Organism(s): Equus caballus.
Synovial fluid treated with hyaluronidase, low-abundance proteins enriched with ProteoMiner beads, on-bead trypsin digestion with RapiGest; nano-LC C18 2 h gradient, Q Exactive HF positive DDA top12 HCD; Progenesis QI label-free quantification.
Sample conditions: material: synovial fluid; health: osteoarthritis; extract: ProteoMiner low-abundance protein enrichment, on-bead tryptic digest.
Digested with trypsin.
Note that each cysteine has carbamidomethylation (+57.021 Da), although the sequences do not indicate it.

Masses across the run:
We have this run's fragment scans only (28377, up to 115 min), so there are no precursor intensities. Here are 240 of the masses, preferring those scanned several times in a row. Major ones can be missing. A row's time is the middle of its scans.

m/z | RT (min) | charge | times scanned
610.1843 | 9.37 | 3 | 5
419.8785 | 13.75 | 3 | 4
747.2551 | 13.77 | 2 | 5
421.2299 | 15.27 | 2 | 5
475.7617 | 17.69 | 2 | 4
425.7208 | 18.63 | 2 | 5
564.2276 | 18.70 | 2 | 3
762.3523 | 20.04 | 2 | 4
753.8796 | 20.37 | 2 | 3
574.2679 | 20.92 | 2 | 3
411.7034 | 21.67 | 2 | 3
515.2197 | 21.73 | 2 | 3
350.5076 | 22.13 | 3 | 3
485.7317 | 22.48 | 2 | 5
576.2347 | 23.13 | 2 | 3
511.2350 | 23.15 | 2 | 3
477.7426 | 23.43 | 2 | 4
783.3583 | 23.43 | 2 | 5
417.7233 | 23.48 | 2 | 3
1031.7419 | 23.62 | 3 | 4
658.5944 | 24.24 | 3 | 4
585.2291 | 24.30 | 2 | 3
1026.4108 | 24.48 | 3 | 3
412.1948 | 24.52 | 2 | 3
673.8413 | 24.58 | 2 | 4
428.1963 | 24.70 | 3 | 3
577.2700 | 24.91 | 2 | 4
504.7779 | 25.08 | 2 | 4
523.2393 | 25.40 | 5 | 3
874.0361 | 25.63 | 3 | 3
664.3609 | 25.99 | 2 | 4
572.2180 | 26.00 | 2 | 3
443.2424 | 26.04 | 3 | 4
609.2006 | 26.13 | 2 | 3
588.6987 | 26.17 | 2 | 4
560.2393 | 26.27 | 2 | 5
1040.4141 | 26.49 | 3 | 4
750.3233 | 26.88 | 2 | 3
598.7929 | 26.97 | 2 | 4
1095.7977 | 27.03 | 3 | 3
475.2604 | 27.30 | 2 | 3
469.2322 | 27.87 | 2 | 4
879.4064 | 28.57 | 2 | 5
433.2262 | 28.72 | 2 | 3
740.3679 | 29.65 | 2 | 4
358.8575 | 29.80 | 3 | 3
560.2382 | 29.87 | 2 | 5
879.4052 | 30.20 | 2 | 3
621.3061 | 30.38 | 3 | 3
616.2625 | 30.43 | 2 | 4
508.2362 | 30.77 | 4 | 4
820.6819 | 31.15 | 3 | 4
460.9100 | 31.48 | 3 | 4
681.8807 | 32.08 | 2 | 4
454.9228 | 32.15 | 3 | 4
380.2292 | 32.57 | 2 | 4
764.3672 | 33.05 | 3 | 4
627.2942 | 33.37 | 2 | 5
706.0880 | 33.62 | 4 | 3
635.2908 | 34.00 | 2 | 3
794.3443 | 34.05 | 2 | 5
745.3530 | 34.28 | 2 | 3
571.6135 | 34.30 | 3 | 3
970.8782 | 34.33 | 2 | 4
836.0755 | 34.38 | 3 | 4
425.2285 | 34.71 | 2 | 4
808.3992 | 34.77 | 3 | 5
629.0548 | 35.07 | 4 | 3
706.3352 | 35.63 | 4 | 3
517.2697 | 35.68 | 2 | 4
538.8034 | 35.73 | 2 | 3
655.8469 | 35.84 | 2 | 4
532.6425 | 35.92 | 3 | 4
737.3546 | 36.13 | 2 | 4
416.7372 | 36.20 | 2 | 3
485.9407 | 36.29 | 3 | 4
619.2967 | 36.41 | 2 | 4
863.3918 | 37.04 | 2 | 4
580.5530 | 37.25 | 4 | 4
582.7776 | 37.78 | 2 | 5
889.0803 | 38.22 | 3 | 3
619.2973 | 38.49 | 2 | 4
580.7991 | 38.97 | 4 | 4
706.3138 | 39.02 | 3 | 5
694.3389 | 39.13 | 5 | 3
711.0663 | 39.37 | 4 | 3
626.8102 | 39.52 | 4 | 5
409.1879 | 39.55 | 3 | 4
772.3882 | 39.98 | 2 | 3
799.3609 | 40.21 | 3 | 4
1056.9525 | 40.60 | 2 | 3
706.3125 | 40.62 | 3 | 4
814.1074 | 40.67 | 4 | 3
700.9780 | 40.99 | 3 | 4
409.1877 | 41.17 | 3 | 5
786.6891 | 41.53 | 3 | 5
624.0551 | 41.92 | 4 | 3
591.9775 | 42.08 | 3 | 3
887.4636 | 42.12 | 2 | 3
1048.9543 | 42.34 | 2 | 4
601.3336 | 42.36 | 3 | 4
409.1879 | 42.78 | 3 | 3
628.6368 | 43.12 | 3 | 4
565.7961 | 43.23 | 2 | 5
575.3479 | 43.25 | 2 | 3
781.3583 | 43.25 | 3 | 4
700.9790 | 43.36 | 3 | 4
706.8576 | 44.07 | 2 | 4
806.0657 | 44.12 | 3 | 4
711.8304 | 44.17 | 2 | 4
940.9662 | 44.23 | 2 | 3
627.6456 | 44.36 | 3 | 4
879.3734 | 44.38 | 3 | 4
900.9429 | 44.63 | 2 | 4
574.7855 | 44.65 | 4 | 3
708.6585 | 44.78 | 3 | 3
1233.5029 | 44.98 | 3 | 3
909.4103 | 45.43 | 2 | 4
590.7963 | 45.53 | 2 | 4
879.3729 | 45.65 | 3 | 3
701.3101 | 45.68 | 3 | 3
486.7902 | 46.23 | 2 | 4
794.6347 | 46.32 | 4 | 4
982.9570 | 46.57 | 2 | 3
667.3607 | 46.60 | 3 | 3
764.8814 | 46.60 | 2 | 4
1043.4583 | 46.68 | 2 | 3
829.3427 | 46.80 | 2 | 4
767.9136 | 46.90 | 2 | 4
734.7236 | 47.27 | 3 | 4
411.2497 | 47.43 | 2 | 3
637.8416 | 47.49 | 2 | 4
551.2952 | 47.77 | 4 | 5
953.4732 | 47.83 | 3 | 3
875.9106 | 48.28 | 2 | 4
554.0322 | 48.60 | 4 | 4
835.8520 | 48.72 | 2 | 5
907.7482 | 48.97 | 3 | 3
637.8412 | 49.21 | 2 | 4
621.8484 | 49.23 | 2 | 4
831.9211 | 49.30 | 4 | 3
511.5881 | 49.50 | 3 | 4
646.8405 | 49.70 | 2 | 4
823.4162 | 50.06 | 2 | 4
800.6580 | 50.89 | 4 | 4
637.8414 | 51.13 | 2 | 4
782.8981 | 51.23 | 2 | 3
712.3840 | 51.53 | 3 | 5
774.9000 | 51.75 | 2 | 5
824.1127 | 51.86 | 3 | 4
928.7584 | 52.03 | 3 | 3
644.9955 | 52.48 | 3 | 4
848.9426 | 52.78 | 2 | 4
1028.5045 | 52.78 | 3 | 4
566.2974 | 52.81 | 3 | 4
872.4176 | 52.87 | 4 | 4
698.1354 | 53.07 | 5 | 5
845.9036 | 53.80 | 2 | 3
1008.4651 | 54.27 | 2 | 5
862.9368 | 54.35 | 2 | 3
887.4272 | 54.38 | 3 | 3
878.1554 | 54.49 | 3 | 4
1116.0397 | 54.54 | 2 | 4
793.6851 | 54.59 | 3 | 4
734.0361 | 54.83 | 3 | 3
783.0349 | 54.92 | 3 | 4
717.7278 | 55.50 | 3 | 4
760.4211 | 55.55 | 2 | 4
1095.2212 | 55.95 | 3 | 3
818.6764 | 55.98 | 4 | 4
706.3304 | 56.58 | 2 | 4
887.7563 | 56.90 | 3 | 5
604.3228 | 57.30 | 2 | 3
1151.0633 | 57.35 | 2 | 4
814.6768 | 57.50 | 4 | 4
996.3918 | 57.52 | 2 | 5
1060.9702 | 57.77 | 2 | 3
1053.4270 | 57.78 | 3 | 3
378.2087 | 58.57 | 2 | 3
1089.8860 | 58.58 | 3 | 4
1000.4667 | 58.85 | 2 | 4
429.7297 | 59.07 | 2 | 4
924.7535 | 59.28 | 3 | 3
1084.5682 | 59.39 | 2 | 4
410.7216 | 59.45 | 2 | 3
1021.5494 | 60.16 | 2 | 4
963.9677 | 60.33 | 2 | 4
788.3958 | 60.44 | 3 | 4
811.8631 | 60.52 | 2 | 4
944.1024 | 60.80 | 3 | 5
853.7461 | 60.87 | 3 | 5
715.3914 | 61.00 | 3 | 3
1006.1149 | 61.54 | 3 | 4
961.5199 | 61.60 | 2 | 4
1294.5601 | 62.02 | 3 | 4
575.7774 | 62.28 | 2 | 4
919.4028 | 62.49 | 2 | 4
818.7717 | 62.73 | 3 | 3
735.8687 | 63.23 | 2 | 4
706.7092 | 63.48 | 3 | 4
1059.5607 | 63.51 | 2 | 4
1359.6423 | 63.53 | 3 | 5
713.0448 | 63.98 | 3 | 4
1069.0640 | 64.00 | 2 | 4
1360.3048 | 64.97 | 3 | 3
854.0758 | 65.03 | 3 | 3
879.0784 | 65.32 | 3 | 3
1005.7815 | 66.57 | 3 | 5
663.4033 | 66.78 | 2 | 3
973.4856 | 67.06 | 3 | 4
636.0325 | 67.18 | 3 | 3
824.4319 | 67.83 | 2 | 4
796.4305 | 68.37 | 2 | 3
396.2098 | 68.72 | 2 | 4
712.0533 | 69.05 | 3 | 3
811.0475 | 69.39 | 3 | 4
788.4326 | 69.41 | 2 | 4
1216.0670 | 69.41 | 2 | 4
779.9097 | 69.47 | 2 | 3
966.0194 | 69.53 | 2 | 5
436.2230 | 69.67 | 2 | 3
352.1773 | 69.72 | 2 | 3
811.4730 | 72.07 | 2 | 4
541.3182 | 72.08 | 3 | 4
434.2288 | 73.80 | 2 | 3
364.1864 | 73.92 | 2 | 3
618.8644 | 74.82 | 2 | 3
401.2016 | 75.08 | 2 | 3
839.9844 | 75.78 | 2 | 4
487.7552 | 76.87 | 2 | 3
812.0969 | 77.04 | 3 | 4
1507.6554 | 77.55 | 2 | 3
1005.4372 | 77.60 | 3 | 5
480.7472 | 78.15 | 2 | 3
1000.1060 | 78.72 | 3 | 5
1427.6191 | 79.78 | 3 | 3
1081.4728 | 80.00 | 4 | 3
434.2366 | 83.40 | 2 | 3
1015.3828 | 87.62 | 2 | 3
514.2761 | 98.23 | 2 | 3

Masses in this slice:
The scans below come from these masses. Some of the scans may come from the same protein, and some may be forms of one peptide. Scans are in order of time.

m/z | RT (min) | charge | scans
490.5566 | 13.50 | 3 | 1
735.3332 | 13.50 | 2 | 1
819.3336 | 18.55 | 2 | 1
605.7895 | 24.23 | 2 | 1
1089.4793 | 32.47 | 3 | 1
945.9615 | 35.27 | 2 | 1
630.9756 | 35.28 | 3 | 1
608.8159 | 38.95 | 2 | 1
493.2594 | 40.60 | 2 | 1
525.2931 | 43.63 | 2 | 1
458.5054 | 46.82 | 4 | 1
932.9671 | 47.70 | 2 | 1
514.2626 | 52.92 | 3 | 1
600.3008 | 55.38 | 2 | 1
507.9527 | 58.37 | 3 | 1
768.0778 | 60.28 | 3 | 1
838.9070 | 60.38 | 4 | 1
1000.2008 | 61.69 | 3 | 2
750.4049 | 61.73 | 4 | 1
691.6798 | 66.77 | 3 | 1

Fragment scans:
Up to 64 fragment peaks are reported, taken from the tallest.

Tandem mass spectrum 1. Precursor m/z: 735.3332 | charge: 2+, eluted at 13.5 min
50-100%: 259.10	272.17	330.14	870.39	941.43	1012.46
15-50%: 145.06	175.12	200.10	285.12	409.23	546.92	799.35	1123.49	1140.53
ID: SGNAQAAATCEHPR (very high)
Assigned peaks: 145.06 [b2], 175.12 [y1], 200.10 [int AQ], 259.10 [b3], 272.17 [y2], 330.14 [b4], 409.23 [y3], 799.35 [y6], 870.39 [y7], 941.43 [y8], 1012.46 [y9], 1123.49 [y10-NH3], 1140.53 [y10]

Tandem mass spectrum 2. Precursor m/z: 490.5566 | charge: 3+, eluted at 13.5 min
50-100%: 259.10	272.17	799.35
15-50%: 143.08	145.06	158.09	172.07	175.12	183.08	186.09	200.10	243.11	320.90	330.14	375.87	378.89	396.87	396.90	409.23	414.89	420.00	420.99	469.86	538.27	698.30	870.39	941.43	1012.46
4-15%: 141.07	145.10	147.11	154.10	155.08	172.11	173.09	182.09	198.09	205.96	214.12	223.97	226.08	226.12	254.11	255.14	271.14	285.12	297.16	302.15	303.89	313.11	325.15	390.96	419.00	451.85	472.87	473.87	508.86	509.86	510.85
The same neutral mass as scan 1, in a different charge state and at about the same time. Recurring here: scan 1's b4, y1, y2, y3, y6, y7, y8 and y9.
ID: SGNAQAAATCEHPR (very high)
Assigned peaks: 143.08 [int AA], 145.06 [b2], 145.10 [int AT-CO], 155.08 [int AT-H2O], 158.09 [y1-NH3], 172.07 [int GN], 172.11 [int AQ-CO], 173.09 [int AT], 175.12 [y1], 186.09 [int NA], 200.10 [int AQ], 214.12 [int AAA], 243.11 [int GNA], 255.14 [y2-NH3], 259.10 [b3], 271.14 [int AQA], 272.17 [y2], 302.15 [a4], 313.11 [b4-NH3], 330.14 [b4], 409.23 [y3], 538.27 [y4], 698.30 [y5], 799.35 [y6], 870.39 [y7], 941.43 [y8], 1012.46 [y9]

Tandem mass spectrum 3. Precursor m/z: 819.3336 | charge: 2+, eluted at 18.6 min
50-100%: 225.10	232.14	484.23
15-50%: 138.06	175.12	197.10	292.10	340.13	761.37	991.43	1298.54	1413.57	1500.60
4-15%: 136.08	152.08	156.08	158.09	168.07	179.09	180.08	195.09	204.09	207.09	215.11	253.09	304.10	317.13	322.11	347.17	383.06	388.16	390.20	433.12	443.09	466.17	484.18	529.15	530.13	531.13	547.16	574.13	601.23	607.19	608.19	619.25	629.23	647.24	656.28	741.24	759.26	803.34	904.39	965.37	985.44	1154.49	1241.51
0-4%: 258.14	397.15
ID: HSDGSYSTFGDHDGR (very high)
Assigned peaks: 136.08 [immonium Y], 158.09 [y1-NH3], 175.12 [y1], 197.10 [a2], 207.09 [b2-H2O], 215.11 [y2-NH3], 225.10 [b2], 232.14 [y2], 253.09 [int DH], 322.11 [b3-H2O], 340.13 [b3], 347.17 [y3], 397.15 [b4], 466.17 [b5-H2O], 484.18 [b5], 484.23 [y4], 619.25 [a6], 629.23 [b6-H2O], 647.24 [b6], 656.28 [y6], 803.34 [y7], 904.39 [y8], 991.43 [y9], 1154.49 [y10], 1241.51 [y11], 1298.54 [y12], 1413.57 [y13], 1500.60 [y14]

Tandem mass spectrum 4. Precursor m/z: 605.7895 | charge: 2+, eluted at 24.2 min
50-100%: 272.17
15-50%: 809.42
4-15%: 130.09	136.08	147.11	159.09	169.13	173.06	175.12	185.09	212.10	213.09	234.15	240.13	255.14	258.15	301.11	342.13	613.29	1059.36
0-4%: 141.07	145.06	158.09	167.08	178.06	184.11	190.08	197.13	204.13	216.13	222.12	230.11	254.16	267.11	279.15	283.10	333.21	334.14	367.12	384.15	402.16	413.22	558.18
ID: GDQTPVPEDPR (very high)
Assigned peaks: 145.06 [a2], 158.09 [y1-NH3], 169.13 [int PV-CO], 173.06 [b2], 175.12 [y1], 185.09 [int DP-CO], 197.13 [int PV], 212.10 [int QT-H2O], 213.09 [int DP], 230.11 [int QT], 254.16 [y2-H2O], 255.14 [y2-NH3], 272.17 [y2], 283.10 [b3-H2O], 301.11 [b3], 342.13 [int PED], 384.15 [b4-H2O], 402.16 [b4], 613.29 [y5], 809.42 [y7]

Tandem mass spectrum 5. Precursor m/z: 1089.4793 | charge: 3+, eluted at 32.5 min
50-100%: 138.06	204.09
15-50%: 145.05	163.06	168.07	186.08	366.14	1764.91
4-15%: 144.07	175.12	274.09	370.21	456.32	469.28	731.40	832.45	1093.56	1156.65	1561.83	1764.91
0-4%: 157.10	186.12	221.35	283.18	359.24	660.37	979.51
ID: SPGKVN(HexNAc2Hex8)FTATAEALR picked at isotope +2 (high)
Assigned peaks: 138.06 [HexNAc fragment oxonium], 144.07 [HexNAc fragment oxonium], 157.10 [a2], 168.07 [HexNAc-2H2O oxonium], 175.12 [y1], 186.08 [HexNAc-H2O oxonium], 186.12 [int GK], 204.09 [HexNAc oxonium], 283.18 [int PGK], 359.24 [y3], 366.14 [HexHexNAc oxonium], 370.21 [b4], 469.28 [b5], 660.37 [y6], 731.40 [y7], 832.45 [y8], 979.51 [y9], 1093.56 [y10], 1561.83 [Y0], 1764.91 [Y1]

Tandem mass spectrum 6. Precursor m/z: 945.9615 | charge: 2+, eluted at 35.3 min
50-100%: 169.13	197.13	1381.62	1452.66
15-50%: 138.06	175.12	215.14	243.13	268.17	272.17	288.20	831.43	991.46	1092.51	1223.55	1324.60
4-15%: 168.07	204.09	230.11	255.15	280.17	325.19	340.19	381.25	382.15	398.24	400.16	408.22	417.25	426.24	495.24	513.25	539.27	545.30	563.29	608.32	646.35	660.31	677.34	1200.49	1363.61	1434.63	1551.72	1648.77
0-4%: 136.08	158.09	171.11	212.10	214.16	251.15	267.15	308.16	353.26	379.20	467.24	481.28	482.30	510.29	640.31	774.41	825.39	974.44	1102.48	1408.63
ID: LEPVAGTMTCGQTQEIR (very high)
Assigned peaks: 158.09 [y1-NH3], 169.13 [int PV-CO], 171.11 [int VA], 175.12 [y1], 197.13 [int PV], 212.10 [int QT-H2O], 215.14 [a2], 230.11 [int QT], 243.13 [b2], 268.17 [int PVA], 288.20 [y2], 325.19 [int PVAG], 340.19 [b3], 417.25 [y3], 426.24 [int PVAGT], 482.30 [a5], 510.29 [b5], 545.30 [y4], 646.35 [y5], 774.41 [y6], 831.43 [y7], 974.44 [y8-NH3], 991.46 [y8], 1092.51 [y9], 1223.55 [y10], 1324.60 [y11], 1363.61 [y12-H2O], 1381.62 [y12], 1434.63 [y13-H2O], 1452.66 [y13], 1551.72 [y14], 1648.77 [y15]

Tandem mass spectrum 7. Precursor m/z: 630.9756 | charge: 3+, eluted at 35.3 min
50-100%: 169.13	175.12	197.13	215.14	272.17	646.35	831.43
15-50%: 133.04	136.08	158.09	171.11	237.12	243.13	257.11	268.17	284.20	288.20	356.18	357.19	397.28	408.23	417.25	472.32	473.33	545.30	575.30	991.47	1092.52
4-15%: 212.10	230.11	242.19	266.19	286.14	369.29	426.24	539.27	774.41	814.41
Same neutral mass as scan 6, at another charge and at about the same time. The peaks in common include that scan's y2, y3, y4, y5, y6, y7, y8 and y9.
ID: LEPVAGTMTCGQTQEIR (very high)
Assigned peaks: 133.04 [immonium C(cam)], 158.09 [y1-NH3], 169.13 [int PV-CO], 171.11 [int VA], 175.12 [y1], 197.13 [int PV], 212.10 [int QT-H2O], 215.14 [a2], 230.11 [int QT], 243.13 [b2], 268.17 [int PVA], 288.20 [y2], 417.25 [y3], 426.24 [int PVAGT], 545.30 [y4], 646.35 [y5], 774.41 [y6], 814.41 [y7-NH3], 831.43 [y7], 991.47 [y8], 1092.52 [y9]

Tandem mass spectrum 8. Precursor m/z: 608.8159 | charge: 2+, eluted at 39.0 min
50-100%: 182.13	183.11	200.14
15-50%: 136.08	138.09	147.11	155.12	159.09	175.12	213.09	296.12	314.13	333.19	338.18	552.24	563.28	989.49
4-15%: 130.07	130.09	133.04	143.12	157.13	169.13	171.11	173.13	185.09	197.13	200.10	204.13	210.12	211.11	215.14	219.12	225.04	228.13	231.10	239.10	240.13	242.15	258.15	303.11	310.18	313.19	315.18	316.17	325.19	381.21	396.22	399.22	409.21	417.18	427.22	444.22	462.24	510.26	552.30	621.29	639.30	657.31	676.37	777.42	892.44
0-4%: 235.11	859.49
ID: QVPDTITEWK (very high)
Assigned peaks: 130.09 [y1-NH3], 147.11 [y1], 159.09 [immonium W], 200.14 [a2], 210.12 [b2-H2O], 211.11 [b2-NH3], 228.13 [b2], 296.12 [int PDT-H2O], 314.13 [int PDT], 315.18 [y2-H2O], 316.17 [y2-NH3], 325.19 [b3], 333.19 [y2], 417.18 [int TEW], 427.22 [int PDTI], 444.22 [y3-H2O], 462.24 [y3], 563.28 [y4], 657.31 [int PDTITE], 676.37 [y5], 777.42 [y6], 892.44 [y7], 989.49 [y8]

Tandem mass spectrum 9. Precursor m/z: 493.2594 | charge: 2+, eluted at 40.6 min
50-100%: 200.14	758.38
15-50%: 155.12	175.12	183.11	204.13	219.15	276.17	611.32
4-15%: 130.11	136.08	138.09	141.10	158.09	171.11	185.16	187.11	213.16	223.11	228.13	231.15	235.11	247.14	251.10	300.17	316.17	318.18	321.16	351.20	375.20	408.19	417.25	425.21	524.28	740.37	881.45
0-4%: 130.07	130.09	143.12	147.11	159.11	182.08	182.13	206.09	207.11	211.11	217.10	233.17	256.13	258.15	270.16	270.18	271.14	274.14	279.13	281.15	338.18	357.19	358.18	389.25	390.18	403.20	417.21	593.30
ID: NLFSVSYR (very high)
Assigned peaks: 136.08 [immonium Y], 158.09 [y1-NH3], 159.11 [int SV-CO], 175.12 [y1], 187.11 [int SV], 200.14 [a2], 207.11 [int FS-CO], 211.11 [b2-NH3], 217.10 [int FS-H2O], 223.11 [int SY-CO], 228.13 [b2], 235.11 [int FS], 251.10 [int SY], 256.13 [int SVS-H2O], 274.14 [int SVS], 321.16 [y2-NH3], 338.18 [y2], 357.19 [b3-H2O], 358.18 [b3-NH3], 375.20 [b3], 408.19 [y3-NH3], 425.21 [y3], 524.28 [y4], 593.30 [y5-H2O], 611.32 [y5], 740.37 [y6-H2O], 758.38 [y6]

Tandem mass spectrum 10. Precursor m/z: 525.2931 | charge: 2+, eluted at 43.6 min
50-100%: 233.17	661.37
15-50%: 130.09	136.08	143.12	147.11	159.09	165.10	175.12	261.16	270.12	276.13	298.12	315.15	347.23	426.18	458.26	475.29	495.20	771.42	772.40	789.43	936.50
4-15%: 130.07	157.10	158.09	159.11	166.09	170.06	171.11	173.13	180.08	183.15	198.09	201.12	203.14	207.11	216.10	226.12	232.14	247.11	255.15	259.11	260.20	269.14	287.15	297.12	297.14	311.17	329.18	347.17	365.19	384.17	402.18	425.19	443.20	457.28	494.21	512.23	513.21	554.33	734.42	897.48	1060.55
ID: IFQWQSLK (very high)
Assigned peaks: 130.09 [y1-NH3], 147.11 [y1], 159.09 [immonium W], 173.13 [int SL-CO], 198.09 [int QS-H2O], 201.12 [int SL], 216.10 [int QS], 233.17 [a2], 260.20 [y2], 261.16 [b2], 276.13 [int FQ], 287.15 [int QW-CO], 311.17 [int QSL-H2O], 315.15 [int QW], 329.18 [int QSL], 347.23 [y3], 384.17 [int WQS-H2O], 402.18 [int WQS], 443.20 [int QWQ], 457.28 [y4-H2O], 458.26 [y4-NH3], 475.29 [y4], 661.37 [y5], 771.42 [y6-H2O], 772.40 [y6-NH3], 789.43 [y6], 936.50 [y7]

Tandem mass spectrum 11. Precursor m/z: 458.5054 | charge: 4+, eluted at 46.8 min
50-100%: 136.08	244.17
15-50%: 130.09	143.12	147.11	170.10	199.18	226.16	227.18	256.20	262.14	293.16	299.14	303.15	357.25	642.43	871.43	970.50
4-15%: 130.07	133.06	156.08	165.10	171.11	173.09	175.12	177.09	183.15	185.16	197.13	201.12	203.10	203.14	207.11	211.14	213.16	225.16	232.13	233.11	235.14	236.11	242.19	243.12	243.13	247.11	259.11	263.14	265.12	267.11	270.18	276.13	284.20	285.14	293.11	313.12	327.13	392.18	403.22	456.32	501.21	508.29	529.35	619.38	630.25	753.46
ID: KIEHSFEVIEYVLPK (very high)
Assigned peaks: 130.09 [y1-NH3], 136.08 [immonium Y], 147.11 [y1], 225.16 [b2-NH3], 226.16 [y2-H2O], 242.19 [b2], 244.17 [y2], 357.25 [y3], 392.18 [int EYV], 456.32 [y4], 501.21 [int EHSF], 508.29 [b4], 619.38 [y5], 871.43 [b7], 970.50 [b8]

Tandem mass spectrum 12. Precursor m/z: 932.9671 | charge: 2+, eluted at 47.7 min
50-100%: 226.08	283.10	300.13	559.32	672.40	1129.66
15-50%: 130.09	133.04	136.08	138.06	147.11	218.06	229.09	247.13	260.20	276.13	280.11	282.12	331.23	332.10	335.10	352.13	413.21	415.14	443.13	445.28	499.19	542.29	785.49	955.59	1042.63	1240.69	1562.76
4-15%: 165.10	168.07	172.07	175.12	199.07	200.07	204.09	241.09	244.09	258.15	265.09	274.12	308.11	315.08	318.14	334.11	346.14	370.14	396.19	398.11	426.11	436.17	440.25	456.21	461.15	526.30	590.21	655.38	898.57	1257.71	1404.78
ID: ENGCFQSSGLLLNNAIK (very high)
Assigned peaks: 130.09 [y1-NH3], 133.04 [immonium C(cam)], 147.11 [y1], 172.07 [int NG], 218.06 [int GC], 226.08 [b2-H2O], 229.09 [int NN], 244.09 [b2], 258.15 [int SGL], 260.20 [y2], 276.13 [int FQ], 280.11 [int CF-CO], 283.10 [b3-H2O], 300.13 [int NNA], 308.11 [int CF], 331.23 [y3], 332.10 [int NGC], 413.21 [int LNNA], 436.17 [int CFQ], 443.13 [b4-H2O], 445.28 [y4], 461.15 [b4], 542.29 [y5-NH3], 559.32 [y5], 590.21 [b5-H2O], 655.38 [y6-NH3], 672.40 [y6], 785.49 [y7], 898.57 [y8], 955.59 [y9], 1042.63 [y10], 1129.66 [y11], 1240.69 [y12-NH3], 1257.71 [y12], 1404.78 [y13]

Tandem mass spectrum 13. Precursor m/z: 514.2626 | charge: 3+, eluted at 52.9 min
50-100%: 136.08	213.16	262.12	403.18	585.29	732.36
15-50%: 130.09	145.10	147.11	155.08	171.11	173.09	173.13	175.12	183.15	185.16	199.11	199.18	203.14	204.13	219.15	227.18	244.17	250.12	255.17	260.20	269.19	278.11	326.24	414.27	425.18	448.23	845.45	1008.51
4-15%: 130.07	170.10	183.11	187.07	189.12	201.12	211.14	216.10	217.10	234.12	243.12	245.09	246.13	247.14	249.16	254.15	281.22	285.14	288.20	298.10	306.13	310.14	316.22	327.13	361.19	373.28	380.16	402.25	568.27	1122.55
ID: ATVFNYLFHCIR (very high)
Assigned peaks: 136.08 [immonium Y], 145.10 [a2], 155.08 [b2-H2O], 173.09 [b2], 175.12 [y1], 244.17 [a3], 254.15 [b3-H2O], 288.20 [y2], 361.19 [int VFN], 425.18 [int FNY], 448.23 [y3], 568.27 [y4-NH3], 585.29 [y4], 732.36 [y5], 845.45 [y6], 1008.51 [y7], 1122.55 [y8]

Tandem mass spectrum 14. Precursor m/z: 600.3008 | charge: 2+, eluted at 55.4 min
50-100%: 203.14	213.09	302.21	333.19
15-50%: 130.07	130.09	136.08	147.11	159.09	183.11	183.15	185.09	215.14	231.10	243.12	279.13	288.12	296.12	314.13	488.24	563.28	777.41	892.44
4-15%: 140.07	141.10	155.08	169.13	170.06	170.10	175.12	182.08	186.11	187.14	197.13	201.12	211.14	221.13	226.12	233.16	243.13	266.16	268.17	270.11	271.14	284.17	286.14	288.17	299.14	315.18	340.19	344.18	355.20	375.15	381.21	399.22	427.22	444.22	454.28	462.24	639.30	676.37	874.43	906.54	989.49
Relative to scan 8, the neutral mass is about 17.03 Da lighter. Recurring here: scan 8's y1, y2, y3, y4, y5, y6, y7 and y8.
ID: (pyro)-QVPDTITEWK (very high)
Assigned peaks: 130.09 [y1-NH3], 147.11 [y1], 159.09 [immonium W], 183.11 [a2], 296.12 [int PDT-H2O], 314.13 [int PDT], 315.18 [y2-H2O], 333.19 [y2], 344.18 [int ITE], 427.22 [int PDTI], 444.22 [y3-H2O], 462.24 [y3], 563.28 [y4], 676.37 [y5], 777.41 [y6], 874.43 [y7-H2O], 892.44 [y7], 989.49 [y8]

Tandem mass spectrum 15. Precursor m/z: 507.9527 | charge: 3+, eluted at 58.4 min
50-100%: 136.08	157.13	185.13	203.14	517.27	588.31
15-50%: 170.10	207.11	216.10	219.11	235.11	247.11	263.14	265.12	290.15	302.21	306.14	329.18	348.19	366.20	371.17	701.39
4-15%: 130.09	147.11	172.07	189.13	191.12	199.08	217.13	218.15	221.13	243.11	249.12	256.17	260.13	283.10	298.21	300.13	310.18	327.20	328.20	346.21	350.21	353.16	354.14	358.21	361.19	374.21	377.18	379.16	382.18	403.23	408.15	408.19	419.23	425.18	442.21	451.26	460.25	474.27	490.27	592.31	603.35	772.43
ID: ALLAYAFALAGNQAK (very high)
Assigned peaks: 130.09 [y1-NH3], 136.08 [immonium Y], 147.11 [y1], 157.13 [a2], 185.13 [b2], 218.15 [y2], 243.11 [int AGN], 256.17 [int ALA], 290.15 [int AFA], 298.21 [b3], 300.13 [int GNQ], 306.14 [int AYA], 328.20 [y3-H2O], 329.18 [y3-NH3], 346.21 [y3], 348.19 [int LAY], 371.17 [int AGNQ], 382.18 [int YAF], 403.23 [int AFAL], 419.23 [int LAYA], 460.25 [y4], 517.27 [y5], 588.31 [y6], 603.35 [b6], 701.39 [y7], 772.43 [y8]

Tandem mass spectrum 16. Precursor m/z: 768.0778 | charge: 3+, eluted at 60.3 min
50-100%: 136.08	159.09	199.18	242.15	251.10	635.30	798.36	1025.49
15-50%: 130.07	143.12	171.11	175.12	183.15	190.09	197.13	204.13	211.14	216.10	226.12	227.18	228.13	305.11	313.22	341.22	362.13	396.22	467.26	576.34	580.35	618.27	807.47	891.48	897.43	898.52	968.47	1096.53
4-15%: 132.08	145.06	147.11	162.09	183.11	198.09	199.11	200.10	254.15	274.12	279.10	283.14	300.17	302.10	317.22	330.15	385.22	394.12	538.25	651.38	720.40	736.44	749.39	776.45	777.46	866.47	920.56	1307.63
ID: LGAVPQGLALASGAAGAVYPTMMR (high)
Assigned peaks: 136.08 [immonium Y], 143.12 [a2], 145.06 [int SG], 171.11 [b2], 175.12 [y1], 197.13 [int VP], 198.09 [int ASG-H2O], 199.11 [int PT], 200.10 [int GAA], 216.10 [int ASG], 226.12 [int PQ], 228.13 [int GAV], 242.15 [b3], 283.14 [int PQG], 313.22 [a4], 330.15 [int PTM], 341.22 [b4], 396.22 [int AVPQ], 467.26 [int PQGLA], 538.25 [y4], 580.35 [int PQGLAL], 618.27 [y5-NH3], 635.30 [y5], 736.44 [b8], 798.36 [y6], 807.47 [b9], 897.43 [y7], 920.56 [b10], 968.47 [y8], 1025.49 [y9], 1096.53 [y10]

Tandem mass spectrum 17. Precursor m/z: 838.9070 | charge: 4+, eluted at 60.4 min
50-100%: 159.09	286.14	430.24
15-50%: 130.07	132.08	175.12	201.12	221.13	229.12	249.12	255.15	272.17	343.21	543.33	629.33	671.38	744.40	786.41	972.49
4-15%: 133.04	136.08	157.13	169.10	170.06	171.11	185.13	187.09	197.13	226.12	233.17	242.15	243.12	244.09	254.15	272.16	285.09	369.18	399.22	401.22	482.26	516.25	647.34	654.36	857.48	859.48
ID: DLGLTFLQGPQTQSHPGLGSEGCWDQLSAPR (high)
Assigned peaks: 133.04 [immonium C(cam)], 159.09 [immonium W], 169.10 [int AP], 171.11 [int LG], 175.12 [y1], 201.12 [a2], 221.13 [int TF-CO], 226.12 [int PQ], 229.12 [b2], 242.15 [int LQ], 244.09 [int DQ], 249.12 [int TF], 255.15 [y2-NH3], 272.17 [y2], 286.14 [b3], 343.21 [y3], 399.22 [b4], 430.24 [y4], 482.26 [b5-H2O], 543.33 [y5], 629.33 [b6-H2O], 647.34 [b6], 654.36 [y6-NH3], 671.38 [y6], 786.41 [y7], 972.49 [y8]

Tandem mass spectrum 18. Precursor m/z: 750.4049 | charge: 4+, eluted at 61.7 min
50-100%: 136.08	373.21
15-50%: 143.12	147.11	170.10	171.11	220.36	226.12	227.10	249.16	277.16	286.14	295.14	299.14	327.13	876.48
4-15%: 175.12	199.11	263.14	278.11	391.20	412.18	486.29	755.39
ID: AVDQSVLLMKPEAELSPQSVYNLLPEK (low)
Assigned peaks: 136.08 [immonium Y], 143.12 [a2], 147.11 [y1], 171.11 [b2], 199.11 [int PE-CO], 226.12 [int PQ], 227.10 [int PE], 263.14 [int VY], 278.11 [int YN], 286.14 [b3], 373.21 [y3], 391.20 [int YNL], 486.29 [y4], 876.48 [y7]

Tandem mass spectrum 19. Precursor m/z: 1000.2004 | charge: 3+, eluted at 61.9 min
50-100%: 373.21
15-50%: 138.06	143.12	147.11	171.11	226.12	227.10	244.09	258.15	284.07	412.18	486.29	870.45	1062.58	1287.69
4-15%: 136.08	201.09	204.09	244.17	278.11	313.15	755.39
ID: AVDQSVLLMKPEAELSPQSVYNLLPEK (low)
Assigned peaks: 136.08 [immonium Y], 143.12 [a2], 147.11 [y1], 171.11 [b2], 201.09 [int EA], 226.12 [int PQ], 227.10 [int PE], 244.09 [int DQ], 258.15 [a3], 278.11 [int YN], 313.15 [int SPQ], 373.21 [y3], 486.29 [y4], 1062.58 [y9], 1287.69 [y11]

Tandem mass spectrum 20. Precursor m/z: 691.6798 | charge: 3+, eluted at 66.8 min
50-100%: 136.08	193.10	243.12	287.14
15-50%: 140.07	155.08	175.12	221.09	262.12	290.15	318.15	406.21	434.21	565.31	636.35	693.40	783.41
ID: GYEPGVNAGIFNAFATAAFR (high)
Assigned peaks: 136.08 [immonium Y], 155.08 [int PG], 175.12 [y1], 193.10 [a2], 221.09 [b2], 262.12 [int FN], 290.15 [int AFA], 565.31 [y5], 636.35 [y6], 783.41 [y7]

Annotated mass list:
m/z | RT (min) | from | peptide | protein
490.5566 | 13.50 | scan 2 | SGNAQAAATCEHPR | PXDN
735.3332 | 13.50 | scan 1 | SGNAQAAATCEHPR | PXDN
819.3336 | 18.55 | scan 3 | HSDGSYSTFGDHDGR | Pregnancy zone protein (F6REX3)
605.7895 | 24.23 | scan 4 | GDQTPVPEDPR | PXDN
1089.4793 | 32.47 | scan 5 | SPGKVN(HexNAc2Hex8)FTATAEALR picked at isotope +2 | Pregnancy zone protein (F6REX3)
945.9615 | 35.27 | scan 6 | LEPVAGTMTCGQTQEIR | Pregnancy zone protein (F6REX3)
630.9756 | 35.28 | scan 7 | LEPVAGTMTCGQTQEIR | Pregnancy zone protein (F6REX3)
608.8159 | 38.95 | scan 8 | QVPDTITEWK | Pregnancy zone protein (F6REX3)
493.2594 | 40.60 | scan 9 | NLFSVSYR | Pregnancy zone protein (F6REX3)
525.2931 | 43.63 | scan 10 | IFQWQSLK | Pregnancy zone protein (F6REX3)
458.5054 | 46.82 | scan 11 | KIEHSFEVIEYVLPK | Pregnancy zone protein (F6REX3)
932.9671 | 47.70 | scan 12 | ENGCFQSSGLLLNNAIK | Pregnancy zone protein (F6REX3)
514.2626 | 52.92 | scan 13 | ATVFNYLFHCIR | Pregnancy zone protein (F6REX3)
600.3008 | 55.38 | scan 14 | (pyro)-QVPDTITEWK | Pregnancy zone protein (F6REX3)
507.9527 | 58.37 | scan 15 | ALLAYAFALAGNQAK | Pregnancy zone protein (F6REX3)
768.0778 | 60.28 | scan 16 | LGAVPQGLALASGAAGAVYPTMMR | Pregnancy zone protein (F6REX3)
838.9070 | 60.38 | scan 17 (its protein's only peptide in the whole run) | DLGLTFLQGPQTQSHPGLGSEGCWDQLSAPR | Peptidoglycan recognition protein 2 (A0A3Q2HAH3) (rests on one peptide)
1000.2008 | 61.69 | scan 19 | AVDQSVLLMKPEAELSPQSVYNLLPEK (uncertain) | Pregnancy zone protein (F6REX3), if the peptide is right
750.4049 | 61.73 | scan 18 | AVDQSVLLMKPEAELSPQSVYNLLPEK (uncertain) | Pregnancy zone protein (F6REX3), if the peptide is right
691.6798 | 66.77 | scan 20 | GYEPGVNAGIFNAFATAAFR | PXDN

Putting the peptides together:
- Scans 1, 2, 4 and 20: 3 peptides of Lactoperoxidase (PXDN, A0A9L0TF86). These scans cover residues 264-277, 429-439 and 1103-1122 of its 1530 residues.
- Scans 3, 5, 6, 7, 8, 9, 10, 11, 12, 13, 14, 15 and 16: 11 peptides of Pregnancy zone protein (LOC100061763, F6REX3). These scans cover residues 172-179, 211-225, 459-475, 624-631, 702-725, 763-772, 818-829, 870-884, 1026-1040, 1082-1098 and 1153-1167 of its 1477 residues. Scans 18 and 19 may belong here too.